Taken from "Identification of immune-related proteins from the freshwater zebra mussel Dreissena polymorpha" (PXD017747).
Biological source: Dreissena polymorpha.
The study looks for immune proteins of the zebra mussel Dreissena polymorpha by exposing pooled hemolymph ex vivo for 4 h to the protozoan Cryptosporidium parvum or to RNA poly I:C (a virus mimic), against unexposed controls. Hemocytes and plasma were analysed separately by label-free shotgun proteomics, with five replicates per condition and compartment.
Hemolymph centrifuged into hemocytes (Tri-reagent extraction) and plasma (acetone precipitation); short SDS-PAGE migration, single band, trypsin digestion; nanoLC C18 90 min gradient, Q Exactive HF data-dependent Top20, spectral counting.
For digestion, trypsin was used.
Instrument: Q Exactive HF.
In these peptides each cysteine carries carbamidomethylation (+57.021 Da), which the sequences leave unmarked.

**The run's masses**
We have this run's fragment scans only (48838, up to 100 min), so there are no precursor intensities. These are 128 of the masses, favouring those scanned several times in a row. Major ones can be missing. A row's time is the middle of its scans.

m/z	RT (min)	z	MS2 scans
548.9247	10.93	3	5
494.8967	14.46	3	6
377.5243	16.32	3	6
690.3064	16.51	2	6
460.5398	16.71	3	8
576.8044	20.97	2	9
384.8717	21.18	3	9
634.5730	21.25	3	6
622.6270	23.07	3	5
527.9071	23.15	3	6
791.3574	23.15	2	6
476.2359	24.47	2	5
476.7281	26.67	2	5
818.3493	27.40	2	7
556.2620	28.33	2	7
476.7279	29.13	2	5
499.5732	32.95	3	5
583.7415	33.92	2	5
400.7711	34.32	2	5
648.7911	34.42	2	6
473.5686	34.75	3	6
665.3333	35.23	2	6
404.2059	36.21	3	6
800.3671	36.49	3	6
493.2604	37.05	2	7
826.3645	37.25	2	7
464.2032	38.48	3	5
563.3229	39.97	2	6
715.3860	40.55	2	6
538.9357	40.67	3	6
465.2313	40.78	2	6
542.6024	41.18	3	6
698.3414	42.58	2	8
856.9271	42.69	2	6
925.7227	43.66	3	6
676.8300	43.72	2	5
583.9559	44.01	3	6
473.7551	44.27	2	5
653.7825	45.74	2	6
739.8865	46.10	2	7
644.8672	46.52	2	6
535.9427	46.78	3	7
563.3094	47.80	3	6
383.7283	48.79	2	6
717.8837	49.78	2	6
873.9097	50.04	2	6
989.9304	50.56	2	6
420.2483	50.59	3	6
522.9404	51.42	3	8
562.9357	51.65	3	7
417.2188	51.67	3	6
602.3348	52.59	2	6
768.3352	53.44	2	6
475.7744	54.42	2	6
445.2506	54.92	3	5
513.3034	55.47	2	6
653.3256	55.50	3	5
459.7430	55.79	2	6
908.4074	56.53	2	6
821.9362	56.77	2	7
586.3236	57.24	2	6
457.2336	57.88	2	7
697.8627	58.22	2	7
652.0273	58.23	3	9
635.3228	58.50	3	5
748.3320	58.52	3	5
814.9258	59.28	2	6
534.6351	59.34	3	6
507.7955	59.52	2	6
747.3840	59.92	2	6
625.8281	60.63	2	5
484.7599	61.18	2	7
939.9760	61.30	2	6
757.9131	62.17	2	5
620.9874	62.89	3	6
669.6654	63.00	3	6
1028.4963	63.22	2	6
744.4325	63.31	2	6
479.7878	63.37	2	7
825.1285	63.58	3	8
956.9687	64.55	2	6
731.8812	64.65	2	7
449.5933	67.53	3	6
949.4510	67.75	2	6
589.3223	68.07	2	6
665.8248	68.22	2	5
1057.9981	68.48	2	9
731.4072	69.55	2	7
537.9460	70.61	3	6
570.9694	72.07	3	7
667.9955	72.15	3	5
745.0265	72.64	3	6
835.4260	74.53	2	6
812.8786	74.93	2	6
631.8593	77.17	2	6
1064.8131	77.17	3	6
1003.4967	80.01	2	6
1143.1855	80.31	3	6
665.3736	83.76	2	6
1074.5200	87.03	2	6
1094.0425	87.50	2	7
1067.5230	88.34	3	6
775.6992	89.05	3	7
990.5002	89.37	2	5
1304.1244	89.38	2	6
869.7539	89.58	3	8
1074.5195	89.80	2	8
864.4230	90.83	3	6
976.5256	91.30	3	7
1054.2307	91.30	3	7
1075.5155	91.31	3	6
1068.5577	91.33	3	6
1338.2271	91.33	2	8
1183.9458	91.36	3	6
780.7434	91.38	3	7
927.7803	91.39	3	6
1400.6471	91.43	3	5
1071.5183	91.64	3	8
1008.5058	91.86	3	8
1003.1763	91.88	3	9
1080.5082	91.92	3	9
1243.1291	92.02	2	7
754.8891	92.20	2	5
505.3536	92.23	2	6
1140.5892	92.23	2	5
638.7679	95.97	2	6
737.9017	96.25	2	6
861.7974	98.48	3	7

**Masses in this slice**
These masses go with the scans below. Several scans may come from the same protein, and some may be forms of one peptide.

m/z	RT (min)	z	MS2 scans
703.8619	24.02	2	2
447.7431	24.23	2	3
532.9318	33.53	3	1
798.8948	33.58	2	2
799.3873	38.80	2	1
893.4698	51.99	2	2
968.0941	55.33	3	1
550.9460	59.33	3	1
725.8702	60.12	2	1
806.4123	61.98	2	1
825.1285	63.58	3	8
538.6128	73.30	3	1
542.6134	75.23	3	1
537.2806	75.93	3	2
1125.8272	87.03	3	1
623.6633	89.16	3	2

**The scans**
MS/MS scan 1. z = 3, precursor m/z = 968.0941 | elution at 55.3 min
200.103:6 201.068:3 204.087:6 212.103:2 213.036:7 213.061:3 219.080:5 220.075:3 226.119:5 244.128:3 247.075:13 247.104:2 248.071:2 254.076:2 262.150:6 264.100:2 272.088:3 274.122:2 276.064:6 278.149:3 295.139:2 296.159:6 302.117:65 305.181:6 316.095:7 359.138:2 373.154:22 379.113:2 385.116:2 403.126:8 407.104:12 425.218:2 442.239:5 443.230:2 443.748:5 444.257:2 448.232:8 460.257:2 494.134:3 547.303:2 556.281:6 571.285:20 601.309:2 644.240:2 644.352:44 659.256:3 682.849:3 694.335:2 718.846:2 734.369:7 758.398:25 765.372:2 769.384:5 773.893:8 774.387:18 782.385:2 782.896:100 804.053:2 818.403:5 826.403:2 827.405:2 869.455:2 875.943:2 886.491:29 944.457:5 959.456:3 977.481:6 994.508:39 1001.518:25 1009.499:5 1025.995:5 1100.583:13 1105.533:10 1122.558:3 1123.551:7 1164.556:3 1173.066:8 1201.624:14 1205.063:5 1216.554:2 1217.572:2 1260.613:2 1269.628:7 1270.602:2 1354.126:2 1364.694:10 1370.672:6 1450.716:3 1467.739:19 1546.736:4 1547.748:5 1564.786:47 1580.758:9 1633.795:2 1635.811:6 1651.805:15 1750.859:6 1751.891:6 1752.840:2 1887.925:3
Possible peptides:
* MDCSPNM[Oxidation]YHVASEYTVDKNPVWSR (99%)
From: a variant or close relative of Reelin (DPMN_131701, A0A9D4FR46)
Identified fragments:
y_2 +SR 262.150
y_3 +W 448.232
y_4 +V 547.303
y_5 +P 644.352
y_6 +N 758.398
y_7 +K 886.491
y_7++ 443.748
y_8 +D 1001.518
y_9 +V 1100.583
y_10 +T 1201.624
y_10++ 601.309
y_11 +Y 1364.694
y_11++ 682.849
y_13 +SE 1580.758
y_14 +A 1651.805
y_14++ 826.403
y_15 +V 1750.859
y_15++ 875.943
y_16 +H 1887.925
y_16++ 944.457
y_17++ +Y 1025.995
y_20++ +PNM[Oxidation] 1205.063
b_2 +MD 247.075
b_3 +C 407.104
b_4 +S 494.134
y_7-NH3 869.455
y_13-NH3++ 782.385
y_14-H2O 1633.795
y_20-CH4SO++ 1173.066
a_2 219.080
a_3 379.113
int. PNM[Oxidation] 359.138
int. PNM[Oxidation]YH 659.256

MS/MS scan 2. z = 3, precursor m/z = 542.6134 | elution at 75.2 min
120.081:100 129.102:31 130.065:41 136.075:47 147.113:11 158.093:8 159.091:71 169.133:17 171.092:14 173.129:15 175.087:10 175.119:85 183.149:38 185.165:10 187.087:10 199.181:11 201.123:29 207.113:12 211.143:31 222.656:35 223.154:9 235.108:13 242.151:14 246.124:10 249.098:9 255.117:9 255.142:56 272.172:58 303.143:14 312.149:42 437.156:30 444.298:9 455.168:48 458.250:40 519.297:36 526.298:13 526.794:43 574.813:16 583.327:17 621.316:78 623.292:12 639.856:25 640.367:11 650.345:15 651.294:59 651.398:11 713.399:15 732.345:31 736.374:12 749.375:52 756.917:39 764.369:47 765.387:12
Possible peptides:
* W[Oxidation]DHPVLLQYWPR (50%)
* WDH[Oxidation]PVLLQYWPR (25%)
From: Reelin (DPMN_131701, A0A9D4FR46), if the peptide is right
Identified fragments (first sequence):
y_1 +R 175.119
y_2 +P 272.172
y_3 +W 458.250
y_4 +Y 621.316
y_5 +Q 749.375
b_3 +W[Oxidation]DH 455.168
b_5 +PV 651.294
b_6 +L 764.369
y_1-NH3 158.093
y_2-NH3 255.142
y_5-NH3 732.345
b_3-H2O 437.156
a_1 175.087
a_5 623.292
a_6 736.374
int. LQ 242.151
imm Y 136.075
imm W 159.091

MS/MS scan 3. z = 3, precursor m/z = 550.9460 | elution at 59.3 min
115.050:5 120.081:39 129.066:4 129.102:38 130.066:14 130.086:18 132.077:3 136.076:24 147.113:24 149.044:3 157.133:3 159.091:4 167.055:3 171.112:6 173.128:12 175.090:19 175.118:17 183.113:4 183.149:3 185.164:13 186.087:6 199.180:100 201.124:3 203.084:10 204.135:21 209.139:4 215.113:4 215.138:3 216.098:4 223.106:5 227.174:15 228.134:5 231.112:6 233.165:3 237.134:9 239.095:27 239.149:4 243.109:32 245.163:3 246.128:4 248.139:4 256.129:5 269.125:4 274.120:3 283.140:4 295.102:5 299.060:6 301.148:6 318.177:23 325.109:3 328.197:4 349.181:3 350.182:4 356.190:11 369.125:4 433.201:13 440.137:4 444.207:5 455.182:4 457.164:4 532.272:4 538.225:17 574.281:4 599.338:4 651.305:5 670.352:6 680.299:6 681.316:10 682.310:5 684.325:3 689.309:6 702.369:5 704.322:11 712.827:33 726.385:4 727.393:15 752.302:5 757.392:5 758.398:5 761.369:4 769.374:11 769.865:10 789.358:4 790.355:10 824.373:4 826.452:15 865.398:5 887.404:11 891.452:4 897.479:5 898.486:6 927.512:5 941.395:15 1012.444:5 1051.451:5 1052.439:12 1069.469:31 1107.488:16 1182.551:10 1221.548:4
Possible peptides: unidentified

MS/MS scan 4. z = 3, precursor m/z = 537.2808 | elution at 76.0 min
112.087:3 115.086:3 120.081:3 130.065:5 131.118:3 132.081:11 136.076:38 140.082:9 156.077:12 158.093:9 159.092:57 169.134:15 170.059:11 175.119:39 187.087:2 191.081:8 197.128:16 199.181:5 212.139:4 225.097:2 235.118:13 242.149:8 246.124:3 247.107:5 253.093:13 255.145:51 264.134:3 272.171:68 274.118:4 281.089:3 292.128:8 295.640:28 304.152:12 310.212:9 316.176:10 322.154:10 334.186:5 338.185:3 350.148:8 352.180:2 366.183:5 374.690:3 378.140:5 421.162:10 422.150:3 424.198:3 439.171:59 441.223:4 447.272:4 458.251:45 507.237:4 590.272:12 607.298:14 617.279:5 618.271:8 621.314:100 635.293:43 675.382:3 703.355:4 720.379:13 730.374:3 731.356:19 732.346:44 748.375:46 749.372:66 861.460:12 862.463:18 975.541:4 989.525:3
Possible peptides:
* WDHPVLLQYWPR (99%)
From: Reelin (DPMN_131701, A0A9D4FR46)
Identified fragments:
y_1 +R 175.119
y_2 +P 272.171
y_3 +W 458.251
y_4 +Y 621.314
y_5 +Q 749.372
y_6 +L 862.463
y_7 +L 975.541
b_3 +WDH 439.171
b_5 +PV 635.293
b_6 +L 748.375
b_6++ 374.690
b_7 +L 861.460
b_8 +Q 989.525
y_1-NH3 158.093
y_2-NH3 255.145
y_3-NH3 441.223
y_5-NH3 732.346
b_3-H2O 421.162
b_5-H2O 617.279
a_2 274.118
a_5 607.298
a_6 720.379
int. PV-CO 169.134
int. PV 197.128
int. DH-CO 225.097
int. HP 235.118
int. LQ 242.149
int. DH 253.093
int. QY-CO 264.134
int. QY 292.128
int. PVL 310.212
int. YW-CO 322.154
int. HPV 334.186
int. YW 350.148
int. HPVL 447.272
imm R-NH3 112.087
imm Y 136.076
imm W 159.092

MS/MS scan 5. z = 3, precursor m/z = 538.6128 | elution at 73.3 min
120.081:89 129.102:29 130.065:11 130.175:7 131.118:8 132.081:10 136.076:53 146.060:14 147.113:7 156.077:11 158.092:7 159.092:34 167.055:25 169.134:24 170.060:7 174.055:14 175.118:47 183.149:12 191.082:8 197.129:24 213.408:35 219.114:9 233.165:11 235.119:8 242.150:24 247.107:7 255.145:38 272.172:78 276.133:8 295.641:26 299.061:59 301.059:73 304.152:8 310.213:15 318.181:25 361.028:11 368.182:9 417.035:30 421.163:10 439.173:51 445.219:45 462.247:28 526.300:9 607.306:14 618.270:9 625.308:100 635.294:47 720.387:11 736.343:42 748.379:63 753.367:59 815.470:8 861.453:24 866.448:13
Compared with scan 4, the neutral mass is about 4.00 Da heavier. Shared peaks include that scan's b_3, b_5, b_6, b_7, y_1 and y_2. Moved by the same mass: scan 4's y_3 to 462.247, y_4 to 625.308, y_5 to 753.367, y_6 to 866.448.
Possible peptides:
* WDHPVLLQYW[Trp->Kynurenin]PR (90%)
From: Reelin (DPMN_131701, A0A9D4FR46)
Identified fragments:
y_1 +R 175.118
y_2 +P 272.172
y_3 +W[Trp->Kynurenin] 462.247
y_4 +Y 625.308
y_5 +Q 753.367
y_6 +L 866.448
b_3 +WDH 439.173
b_5 +PV 635.294
b_6 +L 748.379
b_7 +L 861.453
y_1-NH3 158.092
y_2-NH3 255.145
y_3-NH3 445.219
y_5-NH3 736.343
b_3-H2O 421.163
a_6 720.387
int. PV-CO 169.134
int. PV 197.129
int. HP 235.119
int. LQ 242.150
int. PVL 310.213
imm Y 136.076
imm W 159.092

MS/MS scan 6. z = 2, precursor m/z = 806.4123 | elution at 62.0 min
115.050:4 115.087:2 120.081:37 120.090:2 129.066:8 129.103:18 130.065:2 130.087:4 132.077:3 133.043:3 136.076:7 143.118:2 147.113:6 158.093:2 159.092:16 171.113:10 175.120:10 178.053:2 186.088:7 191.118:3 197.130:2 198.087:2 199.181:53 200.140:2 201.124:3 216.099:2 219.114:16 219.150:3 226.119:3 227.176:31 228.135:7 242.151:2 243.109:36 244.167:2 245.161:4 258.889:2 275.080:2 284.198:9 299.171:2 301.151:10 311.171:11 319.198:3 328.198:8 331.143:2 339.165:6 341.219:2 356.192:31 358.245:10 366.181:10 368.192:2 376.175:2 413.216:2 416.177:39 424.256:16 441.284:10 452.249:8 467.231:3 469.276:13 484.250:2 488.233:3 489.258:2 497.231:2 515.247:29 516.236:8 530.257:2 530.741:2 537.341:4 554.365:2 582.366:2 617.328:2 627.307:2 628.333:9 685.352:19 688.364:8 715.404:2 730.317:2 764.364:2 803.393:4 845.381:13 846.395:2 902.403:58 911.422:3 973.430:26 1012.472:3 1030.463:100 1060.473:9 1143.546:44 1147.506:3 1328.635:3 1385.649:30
Possible peptides:
* ILGGQLGAGCGLVDN[Ammonia-loss]GK (75%)
From: Reelin (DPMN_131701, A0A9D4FR46), if the peptide is right
Identified fragments:
y_1 +K 147.113
y_3 +N[Ammonia-loss]G 301.151
y_4 +D 416.177
y_5 +V 515.247
y_6 +L 628.333
y_7 +G 685.352
y_8 +C 845.381
y_9 +G 902.403
y_10 +A 973.430
y_11 +G 1030.463
y_12 +L 1143.546
y_14 +GQ 1328.635
y_15 +G 1385.649
b_2 +IL 227.176
b_3 +G 284.198
b_4 +G 341.219
b_5 +Q 469.276
b_6 +L 582.366
y_1-H2O 129.103
y_1-NH3 130.087
y_5-H2O 497.231
y_13-H2O++ 627.307
b_5-NH3 452.249
a_2 199.181
a_5 441.284
a_6 554.365
int. GG 115.050
int. GA 129.066
int. LG-CO 143.118
int. GQ-CO 158.093
int. LG 171.113
int. GQ 186.088
int. LGG 228.135
int. QL 242.151
int. GGQ 243.109
int. GCG 275.080
int. GQL 299.171
int. CGL 331.143
int. LGGQ 356.192
imm C(cam) 133.043

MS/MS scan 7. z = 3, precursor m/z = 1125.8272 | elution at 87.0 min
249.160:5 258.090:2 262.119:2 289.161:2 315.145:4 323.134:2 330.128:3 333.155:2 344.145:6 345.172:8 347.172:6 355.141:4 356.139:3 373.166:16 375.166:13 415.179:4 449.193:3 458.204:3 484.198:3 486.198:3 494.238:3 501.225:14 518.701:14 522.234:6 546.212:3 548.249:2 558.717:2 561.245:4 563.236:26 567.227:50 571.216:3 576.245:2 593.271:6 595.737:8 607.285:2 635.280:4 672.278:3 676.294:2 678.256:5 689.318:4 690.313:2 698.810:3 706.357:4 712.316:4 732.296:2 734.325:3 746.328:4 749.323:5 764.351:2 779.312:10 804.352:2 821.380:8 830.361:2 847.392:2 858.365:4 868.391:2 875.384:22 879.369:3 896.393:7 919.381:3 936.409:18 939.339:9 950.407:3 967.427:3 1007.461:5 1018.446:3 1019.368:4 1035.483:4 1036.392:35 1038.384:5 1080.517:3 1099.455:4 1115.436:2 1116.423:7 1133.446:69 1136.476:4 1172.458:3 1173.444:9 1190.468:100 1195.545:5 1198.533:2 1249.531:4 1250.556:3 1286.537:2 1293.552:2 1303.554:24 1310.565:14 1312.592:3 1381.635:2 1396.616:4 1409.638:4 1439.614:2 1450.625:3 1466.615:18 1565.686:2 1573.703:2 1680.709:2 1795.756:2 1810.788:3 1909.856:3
Possible peptides:
* WWQPGGYPYNFALDDVYIGPPCTDNCNR (99%)
From: Reelin (DPMN_131701, A0A9D4FR46)
Identified fragments:
y_2 +NR 289.161
y_3 +C 449.193
y_4 +N 563.236
y_5 +D 678.256
y_6 +T 779.312
y_7 +C 939.339
y_8 +P 1036.392
y_8++ 518.701
y_9 +P 1133.446
y_9++ 567.227
y_10 +G 1190.468
y_10++ 595.737
y_11 +I 1303.554
y_12 +Y 1466.615
y_13 +V 1565.686
y_14 +D 1680.709
b_2 +WW 373.166
b_3 +Q 501.225
b_6 +PGG 712.316
b_7 +Y 875.384
b_11 1396.616
b_15 1810.788
b_16 +V 1909.856
y_4-NH3 546.212
y_8-NH3 1019.368
y_9-H2O 1115.436
y_9-NH3 1116.423
y_9-NH3++ 558.717
y_10-H2O 1172.458
y_10-NH3 1173.444
b_3-NH3 484.198
b_7-NH3 858.365
b_12-NH3 1450.625
a_2 345.172
a_7 847.392
int. PC 258.090
int. NF 262.119
int. WQ 315.145
int. DDV 330.128
int. NFA 333.155
int. LDD 344.145
int. PPC 355.141
int. PYN 375.166
int. PYNF 522.234
int. PPCTD 571.216
int. PYNFA 593.271
int. PGGYPY 635.280
int. PYNFAL 706.357

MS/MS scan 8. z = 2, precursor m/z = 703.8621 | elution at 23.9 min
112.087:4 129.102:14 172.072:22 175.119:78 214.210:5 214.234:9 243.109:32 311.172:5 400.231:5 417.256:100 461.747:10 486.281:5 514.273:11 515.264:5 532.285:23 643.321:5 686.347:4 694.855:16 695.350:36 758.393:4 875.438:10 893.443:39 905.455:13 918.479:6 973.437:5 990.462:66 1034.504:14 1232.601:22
Possible peptides:
* GNALEFSRN[Deamidated]GGKR (99%)
From: Reelin (DPMN_131701, A0A9D4FR46)
Identified fragments:
y_1 +R 175.119
y_4 +GGK 417.256
y_5 +N[Deamidated] 532.285
y_8++ +FSR 461.747
b_2 +GN 172.072
b_3 +A 243.109
b_8 875.438
b_9 +N[Deamidated] 990.462
b_12 +GGK 1232.601
y_4-NH3 400.231
y_7-NH3 758.393
y_8-NH3 905.455
y_9-NH3 1034.504
b_9-NH3 973.437
prec-H2O++ 694.855
prec-NH3++ 695.350
imm R-NH3 112.087

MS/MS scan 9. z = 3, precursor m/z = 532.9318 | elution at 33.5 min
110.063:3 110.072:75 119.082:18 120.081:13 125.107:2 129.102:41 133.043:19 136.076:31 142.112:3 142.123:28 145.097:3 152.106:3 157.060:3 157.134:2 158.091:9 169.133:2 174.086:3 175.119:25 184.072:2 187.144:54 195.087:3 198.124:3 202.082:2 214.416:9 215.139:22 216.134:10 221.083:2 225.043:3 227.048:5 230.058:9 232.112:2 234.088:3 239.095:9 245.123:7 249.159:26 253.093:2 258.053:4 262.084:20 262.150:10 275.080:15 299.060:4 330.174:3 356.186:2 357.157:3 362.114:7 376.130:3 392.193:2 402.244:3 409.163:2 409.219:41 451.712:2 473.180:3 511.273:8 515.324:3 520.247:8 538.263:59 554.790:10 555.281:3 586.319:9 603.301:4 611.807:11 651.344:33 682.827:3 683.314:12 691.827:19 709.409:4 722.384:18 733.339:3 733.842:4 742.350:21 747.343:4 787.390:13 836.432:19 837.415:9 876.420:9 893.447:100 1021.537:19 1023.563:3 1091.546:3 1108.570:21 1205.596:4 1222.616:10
Possible peptides:
* ITCNSKGNALEFSR (99%)
From: Reelin (DPMN_131701, A0A9D4FR46)
Identified fragments:
y_1 +R 175.119
y_2 +S 262.150
y_3 +F 409.219
y_4 +E 538.263
y_5 +L 651.344
y_6 +A 722.384
y_7 +N 836.432
y_8 +G 893.447
y_9 +K 1021.537
y_9++ 511.273
y_10 +S 1108.570
y_10++ 554.790
y_11 +N 1222.616
y_11++ 611.807
y_12++ +C 691.827
y_13++ +T 742.350
b_2 +IT 215.139
y_1-NH3 158.091
y_2-NH3 245.123
y_3-NH3 392.193
y_4-H2O 520.247
y_8-NH3 876.420
y_10-NH3 1091.546
y_11-NH3 1205.596
y_11-NH3++ 603.301
y_12-H2O++ 682.827
y_12-NH3++ 683.314
y_13-H2O++ 733.339
y_13-NH3++ 733.842
b_3-H2O 357.157
a_2 187.144
int. NS-CO 174.086
int. NS-H2O 184.072
int. SK-H2O 198.124
int. NS 202.082
int. SK 216.134
int. TC-CO 234.088
int. TC 262.084
int. CN 275.080
int. NSK 330.174
int. CNS 362.114
int. TCN 376.130
imm F 120.081
imm C(cam) 133.043

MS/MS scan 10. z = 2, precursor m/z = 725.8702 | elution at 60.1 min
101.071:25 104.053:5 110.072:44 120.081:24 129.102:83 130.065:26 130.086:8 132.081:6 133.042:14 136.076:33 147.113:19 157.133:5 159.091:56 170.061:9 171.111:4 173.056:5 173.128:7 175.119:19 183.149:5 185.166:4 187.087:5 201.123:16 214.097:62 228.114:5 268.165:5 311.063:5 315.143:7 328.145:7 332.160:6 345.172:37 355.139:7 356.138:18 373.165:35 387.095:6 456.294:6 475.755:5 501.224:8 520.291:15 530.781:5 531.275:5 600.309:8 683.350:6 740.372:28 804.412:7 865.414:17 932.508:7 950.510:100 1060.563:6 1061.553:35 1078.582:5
Possible peptides:
* WWQPLGYGGMKK (99%)
From: Reelin (DPMN_131701, A0A9D4FR46)
Identified fragments:
y_1 +K 147.113
y_5 520.291
y_6 +Y 683.350
y_7 +G 740.372
y_9 +PL 950.510
y_9++ 475.755
y_10 +Q 1078.582
b_2 +WW 373.165
b_3 +Q 501.224
y_1-H2O 129.102
y_1-NH3 130.086
y_10-NH3 1061.553
y_10-NH3++ 531.275
a_2 345.172
int. LG 171.111
int. PLG 268.165
int. WQ 315.143
imm Q 101.071
imm M 104.053
imm Y 136.076
imm W 159.091

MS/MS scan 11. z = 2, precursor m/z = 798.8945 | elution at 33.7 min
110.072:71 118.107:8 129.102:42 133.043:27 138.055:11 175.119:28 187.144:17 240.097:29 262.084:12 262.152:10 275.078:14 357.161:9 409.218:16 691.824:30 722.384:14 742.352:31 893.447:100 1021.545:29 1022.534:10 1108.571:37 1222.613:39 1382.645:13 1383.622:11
Same neutral mass as scan 9, at another charge and at about the same time. The peaks in common include scan 9's y_3, y_6, y_8, y_9, y_10, y_11, y_12++ and y_13++.
Possible peptides:
* ITCNSKGNALEFSR (99%)
From: Reelin (DPMN_131701, A0A9D4FR46)
Identified fragments:
y_1 +R 175.119
y_2 +S 262.152
y_3 +F 409.218
y_6 +ALE 722.384
y_8 +GN 893.447
y_9 +K 1021.545
y_10 +S 1108.571
y_11 +N 1222.613
y_12 +C 1382.645
y_12++ 691.824
y_13++ +T 742.352
b_3-H2O 357.161
a_2 187.144
int. TC 262.084
int. CN 275.078
imm C(cam) 133.043

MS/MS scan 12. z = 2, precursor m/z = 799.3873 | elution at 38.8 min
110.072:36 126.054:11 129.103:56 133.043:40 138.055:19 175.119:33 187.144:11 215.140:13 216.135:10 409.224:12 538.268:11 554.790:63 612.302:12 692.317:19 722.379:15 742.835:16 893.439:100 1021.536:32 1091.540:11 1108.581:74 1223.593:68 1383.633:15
Compared with scan 11, the neutral mass is about 0.99 Da heavier. Recurring here: that scan's y_1, y_3, y_6, y_8, y_9 and y_10. Moved by the same mass, divided by the ion's charge: that scan's y_11 to 1223.593, y_12 to 1383.633, y_12++ to 692.317, y_13++ to 742.835.
Possible peptides:
* ITCN[Deamidated]SKGNALEFSR (99%)
From: Reelin (DPMN_131701, A0A9D4FR46)
Identified fragments:
y_1 +R 175.119
y_3 +FS 409.224
y_4 +E 538.268
y_6 +AL 722.379
y_8 +GN 893.439
y_9 +K 1021.536
y_10 +S 1108.581
y_10++ 554.790
y_11 +N[Deamidated] 1223.593
y_11++ 612.302
y_12 +C 1383.633
y_12++ 692.317
y_13++ +T 742.835
b_2 +IT 215.140
y_10-NH3 1091.540
a_2 187.144
int. SK 216.135
imm C(cam) 133.043

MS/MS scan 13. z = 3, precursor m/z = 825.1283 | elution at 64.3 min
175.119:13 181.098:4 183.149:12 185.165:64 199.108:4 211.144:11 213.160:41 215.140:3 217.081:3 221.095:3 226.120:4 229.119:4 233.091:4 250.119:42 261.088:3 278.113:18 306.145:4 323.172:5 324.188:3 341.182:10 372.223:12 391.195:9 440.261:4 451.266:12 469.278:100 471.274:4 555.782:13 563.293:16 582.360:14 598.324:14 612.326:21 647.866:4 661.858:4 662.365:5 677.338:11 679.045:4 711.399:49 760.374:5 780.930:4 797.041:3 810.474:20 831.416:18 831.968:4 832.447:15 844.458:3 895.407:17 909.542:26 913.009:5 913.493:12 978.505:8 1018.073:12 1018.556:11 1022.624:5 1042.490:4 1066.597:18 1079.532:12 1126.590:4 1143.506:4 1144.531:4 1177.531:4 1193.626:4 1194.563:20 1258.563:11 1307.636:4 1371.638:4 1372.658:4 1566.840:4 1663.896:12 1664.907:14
Possible peptides:
* VIEPPLYTGSKEHIVVELPPGAK (99%)
From: Reelin (DPMN_131701, A0A9D4FR46)
Identified fragments:
y_4 372.223
y_5 +P 469.278
y_6 +L 582.360
y_7 +E 711.399
y_8 +V 810.474
y_9 +V 909.542
y_10 +I 1022.624
y_15++ 780.930
y_17++ +YT 913.009
y_19++ +PL 1018.073
y_20++ +P 1066.597
b_2 +VI 213.160
b_8 913.493
b_15 1663.896
b_15++ 832.447
b_3-H2O 324.188
a_2 185.165
int. PL-CO 183.149
int. PL 211.144
int. PGA 226.120
int. VE 229.119
int. PPGA 323.172
b_15 isotope 1664.907

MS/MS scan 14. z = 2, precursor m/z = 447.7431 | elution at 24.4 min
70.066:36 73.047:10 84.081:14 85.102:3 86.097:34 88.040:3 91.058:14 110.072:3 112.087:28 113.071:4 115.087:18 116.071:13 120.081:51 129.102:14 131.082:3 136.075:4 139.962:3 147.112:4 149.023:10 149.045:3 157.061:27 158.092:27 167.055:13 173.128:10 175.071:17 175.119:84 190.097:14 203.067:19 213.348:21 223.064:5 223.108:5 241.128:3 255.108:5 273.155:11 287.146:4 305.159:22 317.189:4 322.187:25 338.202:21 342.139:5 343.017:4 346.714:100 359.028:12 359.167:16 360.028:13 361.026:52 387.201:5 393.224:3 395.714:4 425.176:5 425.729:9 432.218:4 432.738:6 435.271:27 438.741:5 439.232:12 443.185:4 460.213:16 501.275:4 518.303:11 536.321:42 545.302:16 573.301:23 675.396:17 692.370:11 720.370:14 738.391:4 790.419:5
Possible peptides:
* SDRTIFR (99%)
From: Reelin (DPMN_131701, A0A9D4FR46)
Identified fragments:
y_1 +R 175.119
y_2 +F 322.187
y_3 +I 435.271
y_4 +T 536.321
y_5++ +R 346.714
b_2 +SD 203.067
b_3 +R 359.167
b_4 +T 460.213
b_5 +I 573.301
b_6 +F 720.370
y_1-NH3 158.092
y_2-NH3 305.159
y_4-H2O 518.303
y_5-NH3 675.396
y_5-NH3++ 338.202
y_6-NH3 790.419
y_6-NH3++ 395.714
b_3-NH3 342.139
b_4-NH3 443.185
a_2 175.071
a_4 432.218
a_5 545.302
a_6 692.370
prec-H2O++ 438.741
prec-NH3++ 439.232
imm L/I 86.097
imm D 88.040
imm R-NH3 112.087
imm F 120.081

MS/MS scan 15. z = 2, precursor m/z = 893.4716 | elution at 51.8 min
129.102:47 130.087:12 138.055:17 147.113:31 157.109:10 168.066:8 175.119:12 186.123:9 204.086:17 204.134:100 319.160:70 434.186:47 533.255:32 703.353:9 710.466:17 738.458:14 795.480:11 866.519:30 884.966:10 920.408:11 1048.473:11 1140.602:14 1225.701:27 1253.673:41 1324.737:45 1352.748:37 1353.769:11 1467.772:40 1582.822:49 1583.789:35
Possible peptides:
* RILGGQLGAGCGLVDN[Deamidated]GK (99%)
From: Reelin (DPMN_131701, A0A9D4FR46)
Identified fragments:
y_1 +K 147.113
y_2 +G 204.134
y_3 +N[Deamidated] 319.160
y_4 +D 434.186
y_5 +V 533.255
y_7 +GL 703.353
y_9 +GC 920.408
y_11 +GA 1048.473
b_7 738.458
b_8 +G 795.480
b_9 +A 866.519
b_12 +GCG 1140.602
b_13 +L 1253.673
b_14 +V 1352.748
b_15 +D 1467.772
y_1-H2O 129.102
y_1-NH3 130.087
y_2-H2O 186.123
a_7 710.466

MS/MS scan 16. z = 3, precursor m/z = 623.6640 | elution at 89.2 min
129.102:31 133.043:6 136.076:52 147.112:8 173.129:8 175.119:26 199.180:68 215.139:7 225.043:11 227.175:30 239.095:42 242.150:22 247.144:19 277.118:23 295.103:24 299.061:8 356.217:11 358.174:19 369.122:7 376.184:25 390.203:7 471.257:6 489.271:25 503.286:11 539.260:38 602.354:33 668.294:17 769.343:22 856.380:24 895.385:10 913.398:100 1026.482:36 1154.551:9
Possible peptides:
* IIEFVLQIGSTESNYR (99%)
From: Reelin (DPMN_131701, A0A9D4FR46)
Identified fragments:
y_1 +R 175.119
y_4 +SNY 539.260
y_5 +E 668.294
y_6 +T 769.343
y_7 +S 856.380
y_8 +G 913.398
y_9 +I 1026.482
y_10 +Q 1154.551
b_2 +II 227.175
b_3 +E 356.217
b_4 +F 503.286
b_5 +V 602.354
y_8-H2O 895.385
a_2 199.180
int. LQ 242.150
int. FV 247.144
int. EF 277.118
int. EFV-H2O 358.174
int. EFV 376.184
int. IEF 390.203
int. IEFV 489.271
imm Y 136.076

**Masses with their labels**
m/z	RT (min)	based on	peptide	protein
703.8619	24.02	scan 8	GNALEFSRN[Deamidated]GGKR	Reelin (A0A9D4FR46)
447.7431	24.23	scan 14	SDRTIFR	Reelin (A0A9D4FR46)
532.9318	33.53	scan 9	ITCNSKGNALEFSR	Reelin (A0A9D4FR46)
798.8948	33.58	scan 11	ITCNSKGNALEFSR	Reelin (A0A9D4FR46)
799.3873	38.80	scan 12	ITCN[Deamidated]SKGNALEFSR	Reelin (A0A9D4FR46)
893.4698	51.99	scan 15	RILGGQLGAGCGLVDN[Deamidated]GK	Reelin (A0A9D4FR46)
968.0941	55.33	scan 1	MDCSPNM[Oxidation]YHVASEYTVDKNPVWSR	a variant or close relative of Reelin (A0A9D4FR46)
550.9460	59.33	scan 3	unlabelled	-
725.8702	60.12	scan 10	WWQPLGYGGMKK	Reelin (A0A9D4FR46)
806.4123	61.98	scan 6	ILGGQLGAGCGLVDN[Ammonia-loss]GK (uncertain)	Reelin (A0A9D4FR46), if the peptide is right
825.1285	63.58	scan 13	VIEPPLYTGSKEHIVVELPPGAK	Reelin (A0A9D4FR46)
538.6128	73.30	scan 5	WDHPVLLQYW[Trp->Kynurenin]PR	Reelin (A0A9D4FR46)
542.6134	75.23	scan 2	W[Oxidation]DHPVLLQYWPR (only a guess)	Reelin (A0A9D4FR46), if the peptide is right
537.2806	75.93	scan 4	WDHPVLLQYWPR	Reelin (A0A9D4FR46)
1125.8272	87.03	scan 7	WWQPGGYPYNFALDDVYIGPPCTDNCNR	Reelin (A0A9D4FR46)
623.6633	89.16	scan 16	IIEFVLQIGSTESNYR	Reelin (A0A9D4FR46)

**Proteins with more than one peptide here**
- Scans 1, 4, 5, 7, 8, 9, 10, 11, 12, 13, 14, 15 and 16: 10 peptides of Reelin (DPMN_131701, A0A9D4FR46) or of its close relatives. Scans 2 and 6 may belong here too.